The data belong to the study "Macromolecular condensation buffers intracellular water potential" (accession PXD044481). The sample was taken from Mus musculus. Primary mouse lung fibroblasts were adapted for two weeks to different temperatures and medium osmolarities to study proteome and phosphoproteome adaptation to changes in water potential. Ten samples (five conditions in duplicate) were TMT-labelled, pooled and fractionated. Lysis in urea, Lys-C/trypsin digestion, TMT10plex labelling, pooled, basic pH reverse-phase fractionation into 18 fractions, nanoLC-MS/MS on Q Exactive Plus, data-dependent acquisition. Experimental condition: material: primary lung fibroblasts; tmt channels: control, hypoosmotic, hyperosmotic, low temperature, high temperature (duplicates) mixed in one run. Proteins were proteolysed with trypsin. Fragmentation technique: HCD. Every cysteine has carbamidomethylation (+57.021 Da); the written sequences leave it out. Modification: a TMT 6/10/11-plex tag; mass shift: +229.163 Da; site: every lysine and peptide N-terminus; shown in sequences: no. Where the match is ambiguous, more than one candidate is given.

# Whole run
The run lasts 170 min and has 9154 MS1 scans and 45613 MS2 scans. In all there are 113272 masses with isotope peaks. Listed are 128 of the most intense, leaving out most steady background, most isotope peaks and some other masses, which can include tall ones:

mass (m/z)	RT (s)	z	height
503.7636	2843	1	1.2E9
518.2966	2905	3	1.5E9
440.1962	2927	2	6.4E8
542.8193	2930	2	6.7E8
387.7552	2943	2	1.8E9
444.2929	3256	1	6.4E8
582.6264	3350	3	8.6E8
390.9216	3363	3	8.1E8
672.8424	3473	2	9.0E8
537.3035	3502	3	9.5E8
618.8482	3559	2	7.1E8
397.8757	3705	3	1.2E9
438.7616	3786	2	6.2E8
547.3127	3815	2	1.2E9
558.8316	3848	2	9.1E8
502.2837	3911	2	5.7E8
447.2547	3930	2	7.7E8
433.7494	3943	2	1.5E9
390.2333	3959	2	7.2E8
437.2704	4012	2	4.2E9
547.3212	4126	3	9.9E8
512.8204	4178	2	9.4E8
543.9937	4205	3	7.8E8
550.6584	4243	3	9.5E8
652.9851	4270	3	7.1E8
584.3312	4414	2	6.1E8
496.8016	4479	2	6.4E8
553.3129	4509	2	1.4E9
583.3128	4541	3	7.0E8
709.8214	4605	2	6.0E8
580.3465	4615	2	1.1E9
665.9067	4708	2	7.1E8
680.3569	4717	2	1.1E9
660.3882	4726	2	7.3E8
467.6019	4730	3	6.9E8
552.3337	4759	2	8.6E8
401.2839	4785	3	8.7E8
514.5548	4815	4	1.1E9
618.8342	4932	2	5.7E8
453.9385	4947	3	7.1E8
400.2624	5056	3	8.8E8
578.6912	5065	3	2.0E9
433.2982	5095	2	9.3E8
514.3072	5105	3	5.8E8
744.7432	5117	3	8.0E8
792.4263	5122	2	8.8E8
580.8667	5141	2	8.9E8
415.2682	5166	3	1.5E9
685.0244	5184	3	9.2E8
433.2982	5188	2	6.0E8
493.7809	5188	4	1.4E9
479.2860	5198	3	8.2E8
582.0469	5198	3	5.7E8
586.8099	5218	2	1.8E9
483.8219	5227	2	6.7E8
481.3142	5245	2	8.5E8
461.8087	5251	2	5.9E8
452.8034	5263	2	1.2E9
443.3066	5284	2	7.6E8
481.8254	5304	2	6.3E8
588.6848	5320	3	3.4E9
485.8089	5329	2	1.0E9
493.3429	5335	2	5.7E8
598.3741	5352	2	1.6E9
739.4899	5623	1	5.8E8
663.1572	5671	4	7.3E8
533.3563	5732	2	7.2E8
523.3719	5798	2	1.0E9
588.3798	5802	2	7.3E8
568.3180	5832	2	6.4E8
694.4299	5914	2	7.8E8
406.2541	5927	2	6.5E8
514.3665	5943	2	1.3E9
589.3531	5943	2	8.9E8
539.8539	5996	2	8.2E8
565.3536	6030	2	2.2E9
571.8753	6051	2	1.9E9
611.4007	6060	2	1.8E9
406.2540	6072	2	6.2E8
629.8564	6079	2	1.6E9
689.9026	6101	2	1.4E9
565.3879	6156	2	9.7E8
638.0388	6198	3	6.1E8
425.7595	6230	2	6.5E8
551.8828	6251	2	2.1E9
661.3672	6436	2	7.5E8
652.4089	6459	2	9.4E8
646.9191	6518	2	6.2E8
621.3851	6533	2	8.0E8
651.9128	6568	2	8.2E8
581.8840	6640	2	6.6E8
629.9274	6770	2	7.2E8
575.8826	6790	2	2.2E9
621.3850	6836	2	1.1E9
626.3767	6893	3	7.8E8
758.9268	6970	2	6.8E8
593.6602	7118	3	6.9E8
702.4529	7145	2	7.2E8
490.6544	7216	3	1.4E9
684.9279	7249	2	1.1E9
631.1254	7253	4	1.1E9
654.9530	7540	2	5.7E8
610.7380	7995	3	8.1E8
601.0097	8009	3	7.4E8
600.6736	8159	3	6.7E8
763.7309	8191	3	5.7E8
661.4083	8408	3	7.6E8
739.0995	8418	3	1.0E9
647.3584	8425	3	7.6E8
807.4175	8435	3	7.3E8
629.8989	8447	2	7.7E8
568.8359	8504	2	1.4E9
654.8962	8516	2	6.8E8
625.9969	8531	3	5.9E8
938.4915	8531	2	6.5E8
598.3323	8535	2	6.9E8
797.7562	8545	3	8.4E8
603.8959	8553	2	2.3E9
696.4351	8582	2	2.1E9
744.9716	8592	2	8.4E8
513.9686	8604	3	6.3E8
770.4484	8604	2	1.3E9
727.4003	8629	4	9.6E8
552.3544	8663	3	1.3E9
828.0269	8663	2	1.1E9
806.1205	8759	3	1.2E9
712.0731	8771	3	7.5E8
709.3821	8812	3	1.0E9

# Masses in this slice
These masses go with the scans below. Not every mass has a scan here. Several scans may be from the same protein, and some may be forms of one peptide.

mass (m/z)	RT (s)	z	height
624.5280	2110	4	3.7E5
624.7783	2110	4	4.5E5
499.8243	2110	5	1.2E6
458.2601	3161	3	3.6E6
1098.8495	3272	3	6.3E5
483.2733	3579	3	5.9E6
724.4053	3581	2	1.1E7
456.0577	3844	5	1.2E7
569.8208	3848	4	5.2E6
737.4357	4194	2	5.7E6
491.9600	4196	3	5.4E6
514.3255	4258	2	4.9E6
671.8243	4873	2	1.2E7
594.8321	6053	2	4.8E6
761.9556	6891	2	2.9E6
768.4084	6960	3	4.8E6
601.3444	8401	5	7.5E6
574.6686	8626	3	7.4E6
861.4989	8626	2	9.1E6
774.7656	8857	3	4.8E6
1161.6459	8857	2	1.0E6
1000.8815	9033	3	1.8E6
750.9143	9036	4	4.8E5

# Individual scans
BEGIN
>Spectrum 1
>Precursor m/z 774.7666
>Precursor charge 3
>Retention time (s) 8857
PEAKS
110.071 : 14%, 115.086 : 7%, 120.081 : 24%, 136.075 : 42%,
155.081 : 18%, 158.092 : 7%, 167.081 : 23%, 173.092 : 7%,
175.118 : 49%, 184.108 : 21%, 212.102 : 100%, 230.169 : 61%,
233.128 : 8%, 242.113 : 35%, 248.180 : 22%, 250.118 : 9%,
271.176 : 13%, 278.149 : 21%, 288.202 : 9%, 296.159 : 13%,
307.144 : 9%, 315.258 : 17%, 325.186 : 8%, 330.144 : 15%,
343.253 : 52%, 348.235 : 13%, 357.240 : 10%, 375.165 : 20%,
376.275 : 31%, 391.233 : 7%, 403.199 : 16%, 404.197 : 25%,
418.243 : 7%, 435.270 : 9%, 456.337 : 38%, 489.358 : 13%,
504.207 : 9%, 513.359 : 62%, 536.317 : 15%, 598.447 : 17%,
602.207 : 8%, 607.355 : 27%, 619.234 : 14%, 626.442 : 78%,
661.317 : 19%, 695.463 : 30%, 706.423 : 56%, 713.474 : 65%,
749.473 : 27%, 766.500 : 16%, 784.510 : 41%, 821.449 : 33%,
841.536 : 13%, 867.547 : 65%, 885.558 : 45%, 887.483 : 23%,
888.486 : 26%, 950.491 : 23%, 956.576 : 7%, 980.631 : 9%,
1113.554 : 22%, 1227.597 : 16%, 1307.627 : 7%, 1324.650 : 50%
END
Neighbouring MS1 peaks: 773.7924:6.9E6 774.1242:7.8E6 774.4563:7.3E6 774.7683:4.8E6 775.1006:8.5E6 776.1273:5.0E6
Explained peaks: 175.118 y1 +R, 288.202 y2 +L, 435.270 y3 +F, 536.317 y4 +T, 607.355 y5 +A, 706.423 y6 +V, 821.449 y7 +D, 950.491 y8 +E, 1113.554 y9 +Y, 1227.597 y10 +N, 1324.650 y11 +P, 343.253 b1 +L, 456.337 b2 +I, 513.359 b3 +G, 626.442 b4 +L, 713.474 b5 +S, 784.510 b6 +A, 885.558 b7 +T, 158.092 y1-17, 271.176 y2-17, 418.243 y3-17, 1307.627 y11-17, 695.463 b5-18, 766.500 b6-18, 867.547 b7-18, 980.631 b8-18, 315.258 a1, 598.447 a4, 155.081 int AT-18, 173.092 int AT, 184.108 int PN-28, 212.102 int PN, 325.186 int LPN, 375.165 int PNY, 504.207 int PNYE, 619.234 int PNYED, 120.081 Imm-F, 136.075 Imm-Y, 230.169 cleaved tag
Candidate peptides:
1) LIGLSATLPNYEDVATFLR - 99%
Protein: U5 small nuclear ribonucleoprotein 200 kDa helicase (Snrnp200, Q6P4T2)

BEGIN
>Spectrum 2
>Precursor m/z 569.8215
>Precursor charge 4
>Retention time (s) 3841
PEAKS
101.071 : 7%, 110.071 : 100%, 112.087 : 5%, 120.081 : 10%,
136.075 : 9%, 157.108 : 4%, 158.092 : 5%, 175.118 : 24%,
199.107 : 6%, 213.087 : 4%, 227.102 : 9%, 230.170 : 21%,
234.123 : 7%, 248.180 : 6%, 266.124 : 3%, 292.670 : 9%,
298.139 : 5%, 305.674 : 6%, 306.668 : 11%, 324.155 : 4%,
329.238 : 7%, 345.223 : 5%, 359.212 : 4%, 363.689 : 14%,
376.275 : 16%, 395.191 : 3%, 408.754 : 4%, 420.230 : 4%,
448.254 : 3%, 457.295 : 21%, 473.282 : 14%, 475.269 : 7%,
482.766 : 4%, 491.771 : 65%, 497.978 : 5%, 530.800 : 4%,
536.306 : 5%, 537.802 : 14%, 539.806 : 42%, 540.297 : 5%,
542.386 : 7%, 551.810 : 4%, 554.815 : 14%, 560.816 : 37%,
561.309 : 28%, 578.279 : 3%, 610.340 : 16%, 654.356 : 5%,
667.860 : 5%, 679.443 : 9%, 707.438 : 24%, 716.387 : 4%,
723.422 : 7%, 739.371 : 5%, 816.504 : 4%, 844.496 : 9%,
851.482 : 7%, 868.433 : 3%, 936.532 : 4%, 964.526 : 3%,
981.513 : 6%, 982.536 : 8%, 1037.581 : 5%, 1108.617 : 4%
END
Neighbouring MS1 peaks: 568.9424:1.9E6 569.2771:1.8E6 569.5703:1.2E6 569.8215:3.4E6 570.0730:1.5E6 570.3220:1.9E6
Explained peaks: 175.118 y1 +R, 345.223 y3 +VA, 473.282 y4 +Q, 610.340 y5 +H, 305.674 y5(2+), 723.422 y6 +I, 851.482 y7 +Q, 1037.581 y9 +SV, 1108.617 y10 +A, 554.815 y10(2+), 667.860 y12(2+) +PE, 716.387 y13(2+) +P, 329.238 b1 +V, 457.295 b2 +Q, 707.438 b4 +IH, 844.496 b5 +H, 157.108 y1-18, 158.092 y1-17, 654.356 b10-18(2+), 542.386 a3, 679.443 a4, 816.504 a5, 298.139 int PEA, 324.155 int PPE, 395.191 int PPEA, 101.071 Imm-Q, 110.071 Imm-H, 112.087 Imm-R-17, 230.170 cleaved tag
Candidate peptides:
1) VQIHHPPEASVQIHQVAR selected as M+1 - 99%
Protein: Latent-transforming growth factor beta-binding protein 2 (Ltbp2, O08999)

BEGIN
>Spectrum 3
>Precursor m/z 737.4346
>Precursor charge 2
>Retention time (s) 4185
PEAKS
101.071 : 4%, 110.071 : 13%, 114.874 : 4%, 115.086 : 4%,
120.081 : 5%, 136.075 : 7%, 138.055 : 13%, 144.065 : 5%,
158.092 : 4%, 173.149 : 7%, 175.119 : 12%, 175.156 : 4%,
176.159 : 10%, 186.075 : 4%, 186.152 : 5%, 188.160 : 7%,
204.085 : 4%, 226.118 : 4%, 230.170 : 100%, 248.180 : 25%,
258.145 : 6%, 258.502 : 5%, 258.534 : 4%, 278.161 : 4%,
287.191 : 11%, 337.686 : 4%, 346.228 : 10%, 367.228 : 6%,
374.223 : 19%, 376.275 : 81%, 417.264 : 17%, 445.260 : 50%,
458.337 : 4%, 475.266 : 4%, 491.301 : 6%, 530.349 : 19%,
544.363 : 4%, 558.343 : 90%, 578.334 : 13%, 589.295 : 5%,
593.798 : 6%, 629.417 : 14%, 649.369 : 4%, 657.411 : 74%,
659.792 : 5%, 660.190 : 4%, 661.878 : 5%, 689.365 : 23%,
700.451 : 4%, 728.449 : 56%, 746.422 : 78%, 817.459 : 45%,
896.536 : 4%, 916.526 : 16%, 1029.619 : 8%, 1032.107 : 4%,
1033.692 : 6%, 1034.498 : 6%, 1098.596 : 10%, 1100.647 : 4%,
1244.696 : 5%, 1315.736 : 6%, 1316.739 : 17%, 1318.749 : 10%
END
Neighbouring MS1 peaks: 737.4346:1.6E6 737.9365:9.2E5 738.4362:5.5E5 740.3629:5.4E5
Explained peaks: 376.275 y1 +K, 491.301 y2 +D, 578.334 y3 +S, 649.369 y4 +A, 746.422 y5 +P, 817.459 y6 +A, 916.526 y7 +V, 1029.619 y8 +L, 1100.647 y9 +A, 287.191 b1 +G, 374.223 b2 +S, 445.260 b3 +A, 558.343 b4 +L, 657.411 b5 +V, 728.449 b6 +A, 896.536 b8 +PA, 1098.596 b10 +SD, 346.228 a2, 417.264 a3, 530.349 a4, 629.417 a5, 700.451 a6, 230.170 cleaved tag
Candidate peptides:
1) GSALVAPASDK - 99%
Protein: Vitamin K-dependent gamma-carboxylase (Ggcx, Q9QYC7)

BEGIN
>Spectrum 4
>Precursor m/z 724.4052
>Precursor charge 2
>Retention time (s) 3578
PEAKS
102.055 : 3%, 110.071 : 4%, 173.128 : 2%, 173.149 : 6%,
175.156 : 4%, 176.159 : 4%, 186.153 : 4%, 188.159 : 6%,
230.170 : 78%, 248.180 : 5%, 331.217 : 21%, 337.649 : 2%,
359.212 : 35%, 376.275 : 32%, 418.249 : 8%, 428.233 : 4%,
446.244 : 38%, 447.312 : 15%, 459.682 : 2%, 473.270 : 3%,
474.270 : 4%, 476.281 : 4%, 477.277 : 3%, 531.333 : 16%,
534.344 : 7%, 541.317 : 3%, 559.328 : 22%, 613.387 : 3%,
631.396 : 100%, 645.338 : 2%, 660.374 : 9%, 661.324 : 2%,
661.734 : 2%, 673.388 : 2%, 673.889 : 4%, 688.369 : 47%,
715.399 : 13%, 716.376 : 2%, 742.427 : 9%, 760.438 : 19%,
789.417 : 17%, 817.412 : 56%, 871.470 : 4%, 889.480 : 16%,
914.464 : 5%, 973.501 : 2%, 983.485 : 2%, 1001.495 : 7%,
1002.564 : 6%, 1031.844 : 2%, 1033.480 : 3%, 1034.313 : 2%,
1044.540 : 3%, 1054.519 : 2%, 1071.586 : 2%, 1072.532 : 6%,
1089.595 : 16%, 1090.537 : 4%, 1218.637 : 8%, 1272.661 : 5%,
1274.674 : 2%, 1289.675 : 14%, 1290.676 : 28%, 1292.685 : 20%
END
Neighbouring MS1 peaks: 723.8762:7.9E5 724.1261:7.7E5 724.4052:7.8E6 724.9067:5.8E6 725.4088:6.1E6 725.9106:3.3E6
Explained peaks: 376.275 y1 +K, 447.312 y2 +A, 534.344 y3 +S, 631.396 y4 +P, 760.438 y5 +E, 889.480 y6 +E, 1002.564 y7 +I, 1089.595 y8 +S, 359.212 b1 +E, 446.244 b2 +S, 559.328 b3 +I, 688.369 b4 +E, 817.412 b5 +E, 914.464 b6 +P, 1001.495 b7 +S, 1072.532 b8 +A, 613.387 y4-18, 742.427 y5-18, 871.470 y6-18, 1071.586 y8-18, 428.233 b2-18, 541.317 b3-18, 983.485 b7-18, 1054.519 b8-18, 331.217 a1, 418.249 a2, 531.333 a3, 660.374 a4, 789.417 a5, 973.501 a7, 1044.540 a8, 715.399 parent-18(2+), 102.055 Imm-E, 230.170 cleaved tag
Candidate peptides:
1) ESIEEPSAK - 99%
Protein: U5 small nuclear ribonucleoprotein 200 kDa helicase (Snrnp200, Q6P4T2)

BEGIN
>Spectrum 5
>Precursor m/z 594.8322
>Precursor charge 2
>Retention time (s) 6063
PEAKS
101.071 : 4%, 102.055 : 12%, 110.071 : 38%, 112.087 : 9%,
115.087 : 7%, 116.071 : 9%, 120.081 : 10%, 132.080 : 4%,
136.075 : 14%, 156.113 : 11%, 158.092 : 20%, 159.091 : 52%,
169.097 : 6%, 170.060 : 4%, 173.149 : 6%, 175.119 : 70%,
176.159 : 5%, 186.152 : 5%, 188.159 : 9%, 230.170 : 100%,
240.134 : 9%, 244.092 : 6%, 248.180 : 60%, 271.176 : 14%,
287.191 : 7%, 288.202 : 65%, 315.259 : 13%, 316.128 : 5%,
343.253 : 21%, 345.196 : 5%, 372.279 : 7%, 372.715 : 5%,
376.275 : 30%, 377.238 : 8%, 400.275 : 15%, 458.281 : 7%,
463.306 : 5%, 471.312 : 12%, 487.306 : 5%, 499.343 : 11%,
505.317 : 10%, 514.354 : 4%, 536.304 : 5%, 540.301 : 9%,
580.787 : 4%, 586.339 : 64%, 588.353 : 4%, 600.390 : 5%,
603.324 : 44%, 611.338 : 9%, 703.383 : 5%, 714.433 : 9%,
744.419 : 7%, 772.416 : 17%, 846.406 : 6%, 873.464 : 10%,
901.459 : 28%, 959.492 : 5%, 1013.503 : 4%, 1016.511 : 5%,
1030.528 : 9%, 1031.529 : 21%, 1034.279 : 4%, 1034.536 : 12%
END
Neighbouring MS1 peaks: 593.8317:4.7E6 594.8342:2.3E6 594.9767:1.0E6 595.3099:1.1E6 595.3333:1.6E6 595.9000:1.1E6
Explained peaks: 175.119 y1 +R, 288.202 y2 +L, 603.324 y4 +WE, 846.406 y6 +QD, 343.253 b1 +L, 471.312 b2 +Q, 586.339 b3 +D, 772.416 b4 +W, 901.459 b5 +E, 158.092 y1-17, 271.176 y2-17, 315.259 a1, 744.419 a4, 873.464 a5, 244.092 int QD, 316.128 int WE, 101.071 Imm-Q, 102.055 Imm-E, 112.087 Imm-R-17, 159.091 Imm-W, 230.170 cleaved tag
Candidate peptides:
1) LQDWELR - 99%
Protein: Tyrosine-protein kinase Fer (Fer, P70451)

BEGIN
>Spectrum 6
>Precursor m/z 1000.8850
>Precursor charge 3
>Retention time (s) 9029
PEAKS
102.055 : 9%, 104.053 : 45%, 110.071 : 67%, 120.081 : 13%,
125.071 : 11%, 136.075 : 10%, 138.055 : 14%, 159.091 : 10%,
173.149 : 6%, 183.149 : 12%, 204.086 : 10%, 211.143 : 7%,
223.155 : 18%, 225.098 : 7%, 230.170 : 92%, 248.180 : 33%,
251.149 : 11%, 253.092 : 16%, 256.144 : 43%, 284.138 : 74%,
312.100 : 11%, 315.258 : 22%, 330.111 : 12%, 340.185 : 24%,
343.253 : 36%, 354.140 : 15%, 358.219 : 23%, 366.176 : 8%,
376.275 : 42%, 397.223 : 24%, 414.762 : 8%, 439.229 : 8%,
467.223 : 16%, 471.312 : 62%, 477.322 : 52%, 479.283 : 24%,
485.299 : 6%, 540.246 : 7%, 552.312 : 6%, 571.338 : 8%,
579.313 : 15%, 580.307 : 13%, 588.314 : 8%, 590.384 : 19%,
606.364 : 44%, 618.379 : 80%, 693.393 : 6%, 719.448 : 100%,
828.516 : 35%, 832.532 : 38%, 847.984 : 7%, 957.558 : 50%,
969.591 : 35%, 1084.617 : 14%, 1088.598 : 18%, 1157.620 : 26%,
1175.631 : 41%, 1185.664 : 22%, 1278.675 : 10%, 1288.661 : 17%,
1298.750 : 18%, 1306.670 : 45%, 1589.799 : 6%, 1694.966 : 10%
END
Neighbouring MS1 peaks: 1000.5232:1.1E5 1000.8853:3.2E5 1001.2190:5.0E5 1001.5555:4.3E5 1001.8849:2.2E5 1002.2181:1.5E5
Explained peaks: 376.275 y1 +K, 477.322 y2 +T, 606.364 y3 +E, 719.448 y4 +L, 832.532 y5 +I, 969.591 y6 +H, 485.299 y6(2+), 1084.617 y7 +D, 1185.664 y8 +T, 1298.750 y9 +L, 1694.966 y12 +PWI, 847.984 y12(2+), 343.253 b1 +I, 471.312 b2 +Q, 618.379 b3 +F, 828.516 b5 +PI, 957.558 b6 +E, 1088.598 b7 +M, 1175.631 b8 +S, 1306.670 b9 +M, 1589.799 b11 +PW, 1157.620 b8-18, 1288.661 b9-18, 315.258 a1, 590.384 a3, 1278.675 a9, 183.149 int PI-28, 211.143 int PI, 223.155 int HI-28, 225.098 int DH-28, 251.149 int HI, 253.092 int DH, 256.144 int PW-28, 284.138 int PW, 340.185 int PIE, 354.140 int TDH, 366.176 int DHI, 397.223 int PWI, 467.223 int LTDH, 102.055 Imm-E, 104.053 Imm-M, 110.071 Imm-H, 120.081 Imm-F, 159.091 Imm-W, 230.170 cleaved tag
Candidate peptides:
1) IQFPIEMSMPWILTDHILETK - 99%
Protein: Cytoplasmic FMR1-interacting protein 1 (Cyfip1, Q7TMB8) (or a close relative)

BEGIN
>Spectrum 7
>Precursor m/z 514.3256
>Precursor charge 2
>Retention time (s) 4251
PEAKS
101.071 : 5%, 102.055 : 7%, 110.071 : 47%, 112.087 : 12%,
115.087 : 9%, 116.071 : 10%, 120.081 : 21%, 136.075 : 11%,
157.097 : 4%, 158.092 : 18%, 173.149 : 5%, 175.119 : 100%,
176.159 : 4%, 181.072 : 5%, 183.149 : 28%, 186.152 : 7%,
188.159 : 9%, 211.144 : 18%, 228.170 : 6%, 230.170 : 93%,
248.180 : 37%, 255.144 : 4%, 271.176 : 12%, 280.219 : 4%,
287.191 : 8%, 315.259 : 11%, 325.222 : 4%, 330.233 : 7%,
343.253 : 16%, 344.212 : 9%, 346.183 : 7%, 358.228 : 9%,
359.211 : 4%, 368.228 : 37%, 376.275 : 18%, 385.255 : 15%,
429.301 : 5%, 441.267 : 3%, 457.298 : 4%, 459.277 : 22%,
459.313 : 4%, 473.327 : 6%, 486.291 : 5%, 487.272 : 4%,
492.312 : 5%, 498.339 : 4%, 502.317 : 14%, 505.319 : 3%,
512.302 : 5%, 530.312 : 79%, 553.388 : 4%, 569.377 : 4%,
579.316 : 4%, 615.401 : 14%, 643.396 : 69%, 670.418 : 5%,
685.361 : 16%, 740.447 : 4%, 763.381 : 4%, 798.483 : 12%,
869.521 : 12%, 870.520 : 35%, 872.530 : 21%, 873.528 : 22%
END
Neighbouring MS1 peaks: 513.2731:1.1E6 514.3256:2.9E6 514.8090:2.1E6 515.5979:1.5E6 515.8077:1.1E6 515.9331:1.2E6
Explained peaks: 175.119 y1 +R, 385.255 y3 +PL, 498.339 y4 +L, 569.377 y5 +A, 670.418 y6 +T, 287.191 b1 +G, 358.228 b2 +A, 459.277 b3 +T, 530.312 b4 +A, 643.396 b5 +L, 740.447 b6 +P, 158.092 y1-17, 271.176 y2-17, 368.228 y3-17, 441.267 b3-18, 512.302 b4-18, 330.233 a2, 502.317 a4, 615.401 a5, 505.319 parent-18(2+), 183.149 int LP-28, 211.144 int LP, 112.087 Imm-R-17, 230.170 cleaved tag
Candidate peptides:
1) GATALPLR - 99%
Protein: Tyrosine-protein kinase ABL2 (Abl2, Q4JIM5)

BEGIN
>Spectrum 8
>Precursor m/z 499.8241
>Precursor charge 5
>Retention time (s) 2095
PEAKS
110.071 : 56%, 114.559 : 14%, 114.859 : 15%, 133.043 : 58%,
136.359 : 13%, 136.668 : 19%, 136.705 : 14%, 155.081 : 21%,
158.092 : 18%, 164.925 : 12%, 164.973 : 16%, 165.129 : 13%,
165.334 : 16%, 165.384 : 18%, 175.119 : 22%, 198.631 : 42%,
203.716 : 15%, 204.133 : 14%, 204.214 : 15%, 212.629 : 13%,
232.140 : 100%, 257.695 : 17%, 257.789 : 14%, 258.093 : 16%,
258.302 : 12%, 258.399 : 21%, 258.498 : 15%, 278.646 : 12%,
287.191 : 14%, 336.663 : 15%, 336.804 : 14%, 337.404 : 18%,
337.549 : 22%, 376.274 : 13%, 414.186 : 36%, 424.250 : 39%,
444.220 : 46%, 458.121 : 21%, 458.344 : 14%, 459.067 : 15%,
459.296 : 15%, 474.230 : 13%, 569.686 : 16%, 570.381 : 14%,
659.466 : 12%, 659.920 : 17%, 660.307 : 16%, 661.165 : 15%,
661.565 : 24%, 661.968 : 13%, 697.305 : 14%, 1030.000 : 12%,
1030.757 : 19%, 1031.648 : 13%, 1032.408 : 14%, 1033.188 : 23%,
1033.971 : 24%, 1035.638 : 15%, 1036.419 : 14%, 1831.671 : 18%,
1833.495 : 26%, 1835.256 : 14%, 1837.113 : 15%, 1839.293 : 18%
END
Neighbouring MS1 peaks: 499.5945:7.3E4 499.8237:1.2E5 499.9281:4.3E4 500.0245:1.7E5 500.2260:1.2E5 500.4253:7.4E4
Explained peaks: 175.119 y1 +R, 232.140 y2 +G, 444.220 y4 +PD, 1036.419 y17(2+), 287.191 b1 +G, 424.250 b2 +H, 212.629 b2(2+), 414.186 b5(2+) +CQD, 158.092 y1-17, 110.071 Imm-H, 133.043 Imm-C(cam)
Candidate peptides:
1) GHCQDINECRHPGTCPDGR - 90%
Protein: Latent-transforming growth factor beta-binding protein 2 (Ltbp2, O08999)

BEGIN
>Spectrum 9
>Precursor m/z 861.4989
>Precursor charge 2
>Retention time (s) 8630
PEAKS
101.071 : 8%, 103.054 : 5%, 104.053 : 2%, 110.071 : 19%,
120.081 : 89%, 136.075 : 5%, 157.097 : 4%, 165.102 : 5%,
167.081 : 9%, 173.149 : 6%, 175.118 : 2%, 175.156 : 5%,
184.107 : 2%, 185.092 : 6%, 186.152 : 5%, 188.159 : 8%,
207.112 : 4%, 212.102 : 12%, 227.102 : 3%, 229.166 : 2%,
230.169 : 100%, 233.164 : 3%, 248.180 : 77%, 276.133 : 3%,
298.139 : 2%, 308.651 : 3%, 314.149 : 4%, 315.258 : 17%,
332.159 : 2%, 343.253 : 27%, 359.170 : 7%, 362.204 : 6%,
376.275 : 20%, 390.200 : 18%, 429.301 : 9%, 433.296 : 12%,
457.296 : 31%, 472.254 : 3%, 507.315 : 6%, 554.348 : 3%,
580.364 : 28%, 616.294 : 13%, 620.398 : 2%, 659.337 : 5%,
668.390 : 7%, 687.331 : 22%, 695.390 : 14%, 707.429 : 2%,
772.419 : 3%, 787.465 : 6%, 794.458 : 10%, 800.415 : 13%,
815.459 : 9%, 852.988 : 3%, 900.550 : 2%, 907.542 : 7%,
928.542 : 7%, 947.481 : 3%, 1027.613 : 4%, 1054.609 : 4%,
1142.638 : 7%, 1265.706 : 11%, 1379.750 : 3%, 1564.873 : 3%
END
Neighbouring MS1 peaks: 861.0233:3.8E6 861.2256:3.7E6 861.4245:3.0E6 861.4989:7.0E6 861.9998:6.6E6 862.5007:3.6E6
Explained peaks: 376.275 y1 +K, 433.296 y2 +G, 580.364 y3 +F, 695.390 y4 +D, 794.458 y5 +V, 907.542 y6 +L, 1054.609 y7 +F, 1265.706 y9 +PN, 1379.750 y10 +N, 343.253 b1 +L, 457.296 b2 +N, 554.348 b3 +P, 668.390 b4 +N, 815.459 b5 +F, 928.542 b6 +L, 1027.613 b7 +V, 1142.638 b8 +D, 315.258 a1, 429.301 a2, 787.465 a5, 900.550 a6, 852.988 parent-17(2+), 184.107 int NP-28, 212.102 int NP, 359.170 int PNF, 472.254 int PNFL, 120.081 Imm-F, 230.169 cleaved tag
Candidate peptides:
1) LNPNFLVDFGK - 99%
Protein: Selenium-binding protein 2 (Selenbp2, Q63836) (or a close relative)

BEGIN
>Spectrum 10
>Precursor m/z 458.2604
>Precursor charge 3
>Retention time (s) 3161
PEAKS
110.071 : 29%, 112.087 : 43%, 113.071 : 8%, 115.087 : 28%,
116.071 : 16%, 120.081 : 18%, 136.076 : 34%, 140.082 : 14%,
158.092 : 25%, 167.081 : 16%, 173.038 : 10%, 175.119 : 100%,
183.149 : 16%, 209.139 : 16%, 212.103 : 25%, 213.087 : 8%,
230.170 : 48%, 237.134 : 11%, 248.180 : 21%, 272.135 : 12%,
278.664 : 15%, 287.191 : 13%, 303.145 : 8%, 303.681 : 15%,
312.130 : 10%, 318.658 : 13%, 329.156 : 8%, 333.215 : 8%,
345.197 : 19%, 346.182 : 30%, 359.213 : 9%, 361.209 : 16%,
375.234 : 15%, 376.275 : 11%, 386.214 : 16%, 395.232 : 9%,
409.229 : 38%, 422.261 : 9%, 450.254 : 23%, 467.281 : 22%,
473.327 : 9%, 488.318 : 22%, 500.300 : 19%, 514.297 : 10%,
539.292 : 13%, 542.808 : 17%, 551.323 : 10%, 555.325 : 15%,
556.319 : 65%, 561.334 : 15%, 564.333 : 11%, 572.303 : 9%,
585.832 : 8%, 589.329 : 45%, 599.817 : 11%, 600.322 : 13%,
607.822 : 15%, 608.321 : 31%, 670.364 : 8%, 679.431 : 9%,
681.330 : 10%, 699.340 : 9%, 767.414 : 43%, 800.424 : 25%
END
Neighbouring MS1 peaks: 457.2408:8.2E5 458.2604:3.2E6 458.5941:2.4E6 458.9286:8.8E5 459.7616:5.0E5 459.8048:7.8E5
Explained peaks: 175.119 y1 +R, 346.182 y3 +GN, 556.319 y5 +PL, 278.664 y5(2+), 670.364 y6 +N, 767.414 y7 +P, 287.191 b1 +G, 450.254 b2 +Y, 303.681 b3(2+) +R, 409.229 b5(2+) +PN, 514.297 b7(2+) +PL, 542.808 b8(2+) +G, 158.092 y1-17, 272.135 y2-17, 329.156 y3-17, 539.292 y5-17, 589.329 b3-17, 800.424 b5-17, 422.261 a2, 212.103 int PN, 112.087 Imm-R-17, 136.076 Imm-Y, 230.170 cleaved tag
Candidate peptides:
1) GYRPNPLGNR - 99%
Protein: Latent-transforming growth factor beta-binding protein 2 (Ltbp2, O08999)

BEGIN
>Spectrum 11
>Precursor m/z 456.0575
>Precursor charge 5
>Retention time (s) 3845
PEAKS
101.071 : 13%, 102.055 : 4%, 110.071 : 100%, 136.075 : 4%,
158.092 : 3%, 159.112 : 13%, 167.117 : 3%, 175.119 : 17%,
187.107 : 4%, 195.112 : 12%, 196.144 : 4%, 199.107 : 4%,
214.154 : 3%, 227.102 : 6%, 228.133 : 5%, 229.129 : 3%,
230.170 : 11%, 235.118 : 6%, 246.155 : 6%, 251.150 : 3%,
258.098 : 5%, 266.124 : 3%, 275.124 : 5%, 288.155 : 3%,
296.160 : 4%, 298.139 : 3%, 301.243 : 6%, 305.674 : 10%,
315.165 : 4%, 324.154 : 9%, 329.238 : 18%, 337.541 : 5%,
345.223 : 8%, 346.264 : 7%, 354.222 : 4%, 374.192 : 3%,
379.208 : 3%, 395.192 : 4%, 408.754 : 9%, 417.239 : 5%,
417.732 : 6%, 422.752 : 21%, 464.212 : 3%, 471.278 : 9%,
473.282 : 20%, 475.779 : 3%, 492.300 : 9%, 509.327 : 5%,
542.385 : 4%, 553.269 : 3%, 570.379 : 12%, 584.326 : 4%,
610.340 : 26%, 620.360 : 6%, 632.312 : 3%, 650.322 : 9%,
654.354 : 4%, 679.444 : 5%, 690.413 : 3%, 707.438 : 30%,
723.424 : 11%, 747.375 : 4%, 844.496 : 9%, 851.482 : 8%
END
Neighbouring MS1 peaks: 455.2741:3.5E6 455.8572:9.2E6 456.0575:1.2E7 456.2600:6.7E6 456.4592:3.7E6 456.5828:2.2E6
Explained peaks: 175.119 y1 +R, 246.155 y2 +A, 345.223 y3 +V, 473.282 y4 +Q, 610.340 y5 +H, 305.674 y5(2+), 723.424 y6 +I, 851.482 y7 +Q, 475.779 y8(2+) +V, 329.238 b1 +V, 570.379 b3 +QI, 707.438 b4 +H, 354.222 b4(2+), 844.496 b5 +H, 422.752 b5(2+), 471.278 b6(2+) +P, 584.326 b8(2+) +PE, 158.092 y1-17, 229.129 y2-17, 417.732 y7-17(2+), 690.413 b4-17, 654.354 b10-18(2+), 301.243 a1, 542.385 a3, 679.444 a4, 159.112 int SV-28, 167.117 int PP-28, 187.107 int SV, 195.112 int PP, 199.107 int PE-28, 227.102 int PE, 228.133 int VQ, 235.118 int HP, 251.150 int IH, 266.124 int HQ, 275.124 int HH, 298.139 int PEA, 315.165 int SVQ, 324.154 int PPE, 379.208 int QIH, 395.192 int PPEA, 101.071 Imm-Q, 102.055 Imm-E, 110.071 Imm-H, 230.170 cleaved tag
Candidate peptides:
1) VQIHHPPEASVQIHQVAR selected as M+1 - 99%
Protein: Latent-transforming growth factor beta-binding protein 2 (Ltbp2, O08999)

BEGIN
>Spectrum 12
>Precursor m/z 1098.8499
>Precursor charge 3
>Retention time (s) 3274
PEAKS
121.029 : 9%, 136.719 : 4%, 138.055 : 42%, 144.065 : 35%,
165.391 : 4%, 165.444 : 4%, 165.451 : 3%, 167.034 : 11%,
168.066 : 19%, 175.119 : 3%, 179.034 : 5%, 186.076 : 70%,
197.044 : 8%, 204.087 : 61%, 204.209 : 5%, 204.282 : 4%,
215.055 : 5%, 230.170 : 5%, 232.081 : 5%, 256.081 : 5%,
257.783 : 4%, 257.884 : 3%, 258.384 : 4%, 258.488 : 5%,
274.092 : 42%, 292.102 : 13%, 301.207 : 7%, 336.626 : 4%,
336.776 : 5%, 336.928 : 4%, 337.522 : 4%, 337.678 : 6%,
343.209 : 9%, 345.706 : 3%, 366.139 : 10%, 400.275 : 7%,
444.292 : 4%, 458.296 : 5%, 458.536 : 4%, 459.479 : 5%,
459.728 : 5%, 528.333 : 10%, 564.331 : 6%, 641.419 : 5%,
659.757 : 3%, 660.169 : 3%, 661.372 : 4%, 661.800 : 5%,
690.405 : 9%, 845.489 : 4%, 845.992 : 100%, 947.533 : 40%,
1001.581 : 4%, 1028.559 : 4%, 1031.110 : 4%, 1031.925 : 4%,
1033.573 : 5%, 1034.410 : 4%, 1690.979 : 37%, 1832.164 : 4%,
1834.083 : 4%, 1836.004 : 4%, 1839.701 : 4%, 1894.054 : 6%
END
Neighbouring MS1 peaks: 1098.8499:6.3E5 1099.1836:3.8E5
Explained peaks: 175.119 y1 +R, 343.209 y3 +PA, 690.405 y6 +PHL, 345.706 y6(2+), 301.207 b1 +A, 400.275 b2 +V, 528.333 b3 +Q, 641.419 b4 +I, 1001.581 b8, 138.055 HexNAc fragment, 144.065 HexNAc fragment, 168.066 HexNAc-2H2O, 186.076 HexNAc-H2O, 204.087 HexNAc, 274.092 NeuAc-H2O, 292.102 NeuAc, 366.139 HexHexNAc, 564.331 Y0(3+), 845.992 Y0(2+), 947.533 Y1(2+), 1690.979 Y0, 1894.054 Y1, 230.170 cleaved tag
Candidate peptides:
1) AVQITTSAPHLPAR, carrying O-linked sugar of composition HexNAc2Hex2NeuAc3 (+1603.551 Da) at an undetermined site - 90%
Protein: Latent-transforming growth factor beta-binding protein 2 (Ltbp2, O08999)

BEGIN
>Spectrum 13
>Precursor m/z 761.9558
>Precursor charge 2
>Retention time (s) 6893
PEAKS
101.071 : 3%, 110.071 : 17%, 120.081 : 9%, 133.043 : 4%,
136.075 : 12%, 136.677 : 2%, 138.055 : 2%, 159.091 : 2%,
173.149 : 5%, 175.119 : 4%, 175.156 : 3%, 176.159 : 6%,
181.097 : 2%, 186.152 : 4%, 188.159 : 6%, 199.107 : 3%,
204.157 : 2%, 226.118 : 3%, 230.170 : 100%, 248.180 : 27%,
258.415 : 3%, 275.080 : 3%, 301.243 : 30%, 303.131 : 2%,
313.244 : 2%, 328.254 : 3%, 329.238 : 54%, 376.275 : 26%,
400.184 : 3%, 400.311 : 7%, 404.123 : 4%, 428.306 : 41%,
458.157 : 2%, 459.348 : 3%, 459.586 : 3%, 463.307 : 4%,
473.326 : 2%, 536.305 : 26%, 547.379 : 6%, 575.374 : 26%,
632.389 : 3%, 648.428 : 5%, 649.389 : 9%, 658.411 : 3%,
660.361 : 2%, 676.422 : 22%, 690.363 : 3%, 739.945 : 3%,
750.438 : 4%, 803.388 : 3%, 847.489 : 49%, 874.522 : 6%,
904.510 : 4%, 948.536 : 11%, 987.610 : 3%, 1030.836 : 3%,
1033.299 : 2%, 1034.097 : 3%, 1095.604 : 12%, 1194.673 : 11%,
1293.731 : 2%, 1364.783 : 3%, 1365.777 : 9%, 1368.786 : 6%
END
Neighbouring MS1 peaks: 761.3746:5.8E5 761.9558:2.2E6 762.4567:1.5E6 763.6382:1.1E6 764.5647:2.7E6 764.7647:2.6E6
Explained peaks: 376.275 y1 +K, 536.305 y2 +C, 649.389 y3 +I, 750.438 y4 +T, 847.489 y5 +P, 948.536 y6 +T, 1095.604 y7 +F, 1194.673 y8 +V, 329.238 b1 +V, 428.306 b2 +V, 575.374 b3 +F, 676.422 b4 +T, 874.522 b6 +PT, 987.610 b7 +I, 658.411 b4-18, 301.243 a1, 400.311 a2, 547.379 a3, 648.428 a4, 181.097 int TP-18, 199.107 int TP, 120.081 Imm-F, 133.043 Imm-C(cam), 230.170 cleaved tag
Candidate peptides:
1) VVFTPTICK - 99%
Protein: Latent-transforming growth factor beta-binding protein 2 (Ltbp2, O08999)

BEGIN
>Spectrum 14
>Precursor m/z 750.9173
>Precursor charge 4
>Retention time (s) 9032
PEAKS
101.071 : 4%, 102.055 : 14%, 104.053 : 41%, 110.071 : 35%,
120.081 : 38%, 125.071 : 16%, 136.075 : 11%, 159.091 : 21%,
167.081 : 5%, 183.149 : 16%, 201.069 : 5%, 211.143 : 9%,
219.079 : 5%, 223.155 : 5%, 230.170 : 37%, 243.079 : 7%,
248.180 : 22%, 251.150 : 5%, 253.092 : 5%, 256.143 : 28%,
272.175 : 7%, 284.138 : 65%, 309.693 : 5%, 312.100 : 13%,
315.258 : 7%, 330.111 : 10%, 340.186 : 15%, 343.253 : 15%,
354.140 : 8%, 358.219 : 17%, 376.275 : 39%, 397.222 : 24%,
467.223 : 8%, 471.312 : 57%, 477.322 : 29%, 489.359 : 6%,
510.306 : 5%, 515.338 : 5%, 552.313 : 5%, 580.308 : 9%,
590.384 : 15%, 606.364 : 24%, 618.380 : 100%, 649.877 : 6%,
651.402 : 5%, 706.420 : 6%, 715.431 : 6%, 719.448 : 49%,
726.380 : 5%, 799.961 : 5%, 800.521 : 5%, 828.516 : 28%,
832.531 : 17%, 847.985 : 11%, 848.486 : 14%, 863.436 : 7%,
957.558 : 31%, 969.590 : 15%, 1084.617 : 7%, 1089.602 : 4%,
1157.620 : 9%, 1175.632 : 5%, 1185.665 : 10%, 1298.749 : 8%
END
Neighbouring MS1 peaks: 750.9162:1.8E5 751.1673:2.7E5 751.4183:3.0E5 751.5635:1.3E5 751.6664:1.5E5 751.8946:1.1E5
Same neutral mass as scan 6, in a different charge state and at about the same time. The peaks in common include that scan's y3, y4, y5, y6, y7, y8, y9 and y12(2+).
Explained peaks: 376.275 y1 +K, 477.322 y2 +T, 606.364 y3 +E, 719.448 y4 +L, 832.531 y5 +I, 969.590 y6 +H, 1084.617 y7 +D, 1185.665 y8 +T, 1298.749 y9 +L, 649.877 y9(2+), 706.420 y10(2+) +I, 847.985 y12(2+) +PW, 343.253 b1 +I, 471.312 b2 +Q, 618.380 b3 +F, 715.431 b4 +P, 828.516 b5 +I, 957.558 b6 +E, 1175.632 b8 +MS, 1157.620 b8-18, 315.258 a1, 590.384 a3, 800.521 a5, 183.149 int PI-28, 201.069 int MS-18, 211.143 int PI, 219.079 int MS, 223.155 int HI-28, 251.150 int HI, 253.092 int DH, 256.143 int PW-28, 284.138 int PW, 340.186 int PIE, 354.140 int TDH, 397.222 int PWI, 467.223 int LTDH, 510.306 int PWIL, 726.380 int PWILTD, 101.071 Imm-Q, 102.055 Imm-E, 104.053 Imm-M, 110.071 Imm-H, 120.081 Imm-F, 159.091 Imm-W, 230.170 cleaved tag, 848.486 y12(2+) 13C
Candidate peptides:
1) IQFPIEMSMPWILTDHILETK - 90%
Protein: Cytoplasmic FMR1-interacting protein 1 (Cyfip1, Q7TMB8) (or a close relative)

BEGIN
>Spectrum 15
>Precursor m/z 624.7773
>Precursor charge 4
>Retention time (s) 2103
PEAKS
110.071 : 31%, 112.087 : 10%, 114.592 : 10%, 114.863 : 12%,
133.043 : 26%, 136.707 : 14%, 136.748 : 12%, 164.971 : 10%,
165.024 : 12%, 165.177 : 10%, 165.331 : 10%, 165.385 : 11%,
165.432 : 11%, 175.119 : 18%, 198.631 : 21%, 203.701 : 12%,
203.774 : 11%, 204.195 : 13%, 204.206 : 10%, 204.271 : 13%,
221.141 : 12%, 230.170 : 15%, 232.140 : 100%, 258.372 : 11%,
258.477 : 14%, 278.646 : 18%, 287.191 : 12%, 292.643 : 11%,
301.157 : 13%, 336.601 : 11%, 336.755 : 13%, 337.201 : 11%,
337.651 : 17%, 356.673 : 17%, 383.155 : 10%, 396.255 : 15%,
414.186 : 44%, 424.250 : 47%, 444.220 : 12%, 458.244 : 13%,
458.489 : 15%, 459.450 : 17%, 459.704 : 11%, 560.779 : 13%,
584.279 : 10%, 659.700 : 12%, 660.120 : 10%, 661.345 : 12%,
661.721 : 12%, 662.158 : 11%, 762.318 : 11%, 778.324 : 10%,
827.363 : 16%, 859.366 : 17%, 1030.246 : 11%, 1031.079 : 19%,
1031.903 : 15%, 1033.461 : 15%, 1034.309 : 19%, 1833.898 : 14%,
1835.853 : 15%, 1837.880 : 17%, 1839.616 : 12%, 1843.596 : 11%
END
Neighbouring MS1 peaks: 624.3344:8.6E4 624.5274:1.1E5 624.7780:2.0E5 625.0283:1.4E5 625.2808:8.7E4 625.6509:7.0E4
Explained peaks: 175.119 y1 +R, 232.140 y2 +G, 444.220 y4 +PD, 762.318 y7 +GTC, 859.366 y8 +P, 778.324 y13(2+), 287.191 b1 +G, 424.250 b2 +H, 584.279 b3 +C, 292.643 b3(2+), 356.673 b4(2+) +Q, 827.363 b5 +D, 414.186 b5(2+), 396.255 a2, 110.071 Imm-H, 112.087 Imm-R-17, 133.043 Imm-C(cam), 230.170 cleaved tag
Candidate peptides:
1) GHCQDINECRHPGTCPDGR selected as M+1 - 99%
Protein: Latent-transforming growth factor beta-binding protein 2 (Ltbp2, O08999)

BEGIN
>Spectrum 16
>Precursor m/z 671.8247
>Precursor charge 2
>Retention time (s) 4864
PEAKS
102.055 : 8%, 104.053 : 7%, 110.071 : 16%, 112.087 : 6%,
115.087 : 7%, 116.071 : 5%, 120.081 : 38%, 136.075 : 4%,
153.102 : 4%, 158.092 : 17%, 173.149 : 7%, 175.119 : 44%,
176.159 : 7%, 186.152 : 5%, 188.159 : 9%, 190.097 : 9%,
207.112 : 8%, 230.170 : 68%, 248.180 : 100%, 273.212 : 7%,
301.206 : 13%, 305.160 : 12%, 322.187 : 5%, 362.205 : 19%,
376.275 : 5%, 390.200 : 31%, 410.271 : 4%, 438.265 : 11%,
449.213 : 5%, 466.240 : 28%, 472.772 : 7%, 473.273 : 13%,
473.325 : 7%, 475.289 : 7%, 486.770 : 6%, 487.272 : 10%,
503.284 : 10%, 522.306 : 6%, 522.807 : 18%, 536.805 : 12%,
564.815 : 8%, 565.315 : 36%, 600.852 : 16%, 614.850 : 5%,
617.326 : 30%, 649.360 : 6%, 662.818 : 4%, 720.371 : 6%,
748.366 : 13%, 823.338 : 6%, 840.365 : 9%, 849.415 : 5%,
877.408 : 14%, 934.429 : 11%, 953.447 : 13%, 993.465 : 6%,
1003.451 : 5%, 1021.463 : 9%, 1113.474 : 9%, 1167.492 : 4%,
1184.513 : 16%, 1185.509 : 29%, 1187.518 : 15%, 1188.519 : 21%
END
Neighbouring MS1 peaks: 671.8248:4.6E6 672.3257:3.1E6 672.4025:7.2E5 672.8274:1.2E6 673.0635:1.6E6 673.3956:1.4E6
Explained peaks: 175.119 y1 +R, 322.187 y2 +F, 466.240 y4 +GS, 840.365 y7 +NME, 953.447 y8 +I, 390.200 b1 +C, 503.284 b2 +I, 617.326 b3 +N, 748.366 b4 +M, 877.408 b5 +E, 934.429 b6 +G, 1021.463 b7 +S, 158.092 y1-17, 305.160 y2-17, 449.213 y4-17, 823.338 y7-17, 1003.451 b7-18, 362.205 a1, 475.289 a2, 720.371 a4, 849.415 a5, 993.465 a7, 662.818 parent-18(2+), 102.055 Imm-E, 104.053 Imm-M, 112.087 Imm-R-17, 120.081 Imm-F, 230.170 cleaved tag
Candidate peptides:
1) CINMEGSFR - 99%
Protein: Latent-transforming growth factor beta-binding protein 2 (Ltbp2, O08999)

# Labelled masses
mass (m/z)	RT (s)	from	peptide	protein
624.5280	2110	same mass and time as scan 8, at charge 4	GHCQDINECRHPGTCPDGR	Ltbp2
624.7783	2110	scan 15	GHCQDINECRHPGTCPDGR selected as M+1	Ltbp2
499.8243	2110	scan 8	GHCQDINECRHPGTCPDGR	Ltbp2
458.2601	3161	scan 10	GYRPNPLGNR	Ltbp2
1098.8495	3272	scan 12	AVQITTSAPHLPAR plus O-linked sugar of composition HexNAc2Hex2NeuAc3 (+1603.551 Da), site not determined	Ltbp2
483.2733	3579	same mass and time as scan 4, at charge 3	ESIEEPSAK	Snrnp200
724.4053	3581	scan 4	ESIEEPSAK	Snrnp200
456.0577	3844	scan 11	VQIHHPPEASVQIHQVAR selected as M+1	Ltbp2
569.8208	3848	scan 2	VQIHHPPEASVQIHQVAR selected as M+1	Ltbp2
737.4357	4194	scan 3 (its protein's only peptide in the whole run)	GSALVAPASDK	Ggcx (rests on one peptide)
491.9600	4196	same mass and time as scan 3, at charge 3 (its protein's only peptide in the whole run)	GSALVAPASDK	Ggcx (rests on one peptide)
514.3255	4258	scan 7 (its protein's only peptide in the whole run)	GATALPLR	Abl2 (rests on one peptide)
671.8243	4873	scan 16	CINMEGSFR	Ltbp2
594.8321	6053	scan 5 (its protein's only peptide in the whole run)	LQDWELR	Fer (rests on one peptide)
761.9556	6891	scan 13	VVFTPTICK	Ltbp2
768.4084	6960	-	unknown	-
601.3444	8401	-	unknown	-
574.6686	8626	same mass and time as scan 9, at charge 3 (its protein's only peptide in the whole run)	LNPNFLVDFGK	Selenbp2 (or a close relative) (rests on one peptide)
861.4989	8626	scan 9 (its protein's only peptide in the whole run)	LNPNFLVDFGK	Selenbp2 (or a close relative) (rests on one peptide)
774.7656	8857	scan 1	LIGLSATLPNYEDVATFLR	Snrnp200
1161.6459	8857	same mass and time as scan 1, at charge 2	LIGLSATLPNYEDVATFLR	Snrnp200
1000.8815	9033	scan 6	IQFPIEMSMPWILTDHILETK	Cyfip1 (or a close relative)
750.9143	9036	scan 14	IQFPIEMSMPWILTDHILETK	Cyfip1 (or a close relative)

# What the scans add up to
- Scans 1 and 4: 2 peptides of U5 small nuclear ribonucleoprotein 200 kDa helicase (Snrnp200, Q6P4T2). These scans cover residues 648-666 and 1050-1058 of its 2136 residues.
- Scans 2, 8, 10, 11, 12, 13, 15 and 16: 6 peptides of Latent-transforming growth factor beta-binding protein 2 (Ltbp2, O08999). These scans cover residues 338-346, 461-478, 781-794, 957-975, 1016-1024 and 1114-1123 of its 1813 residues.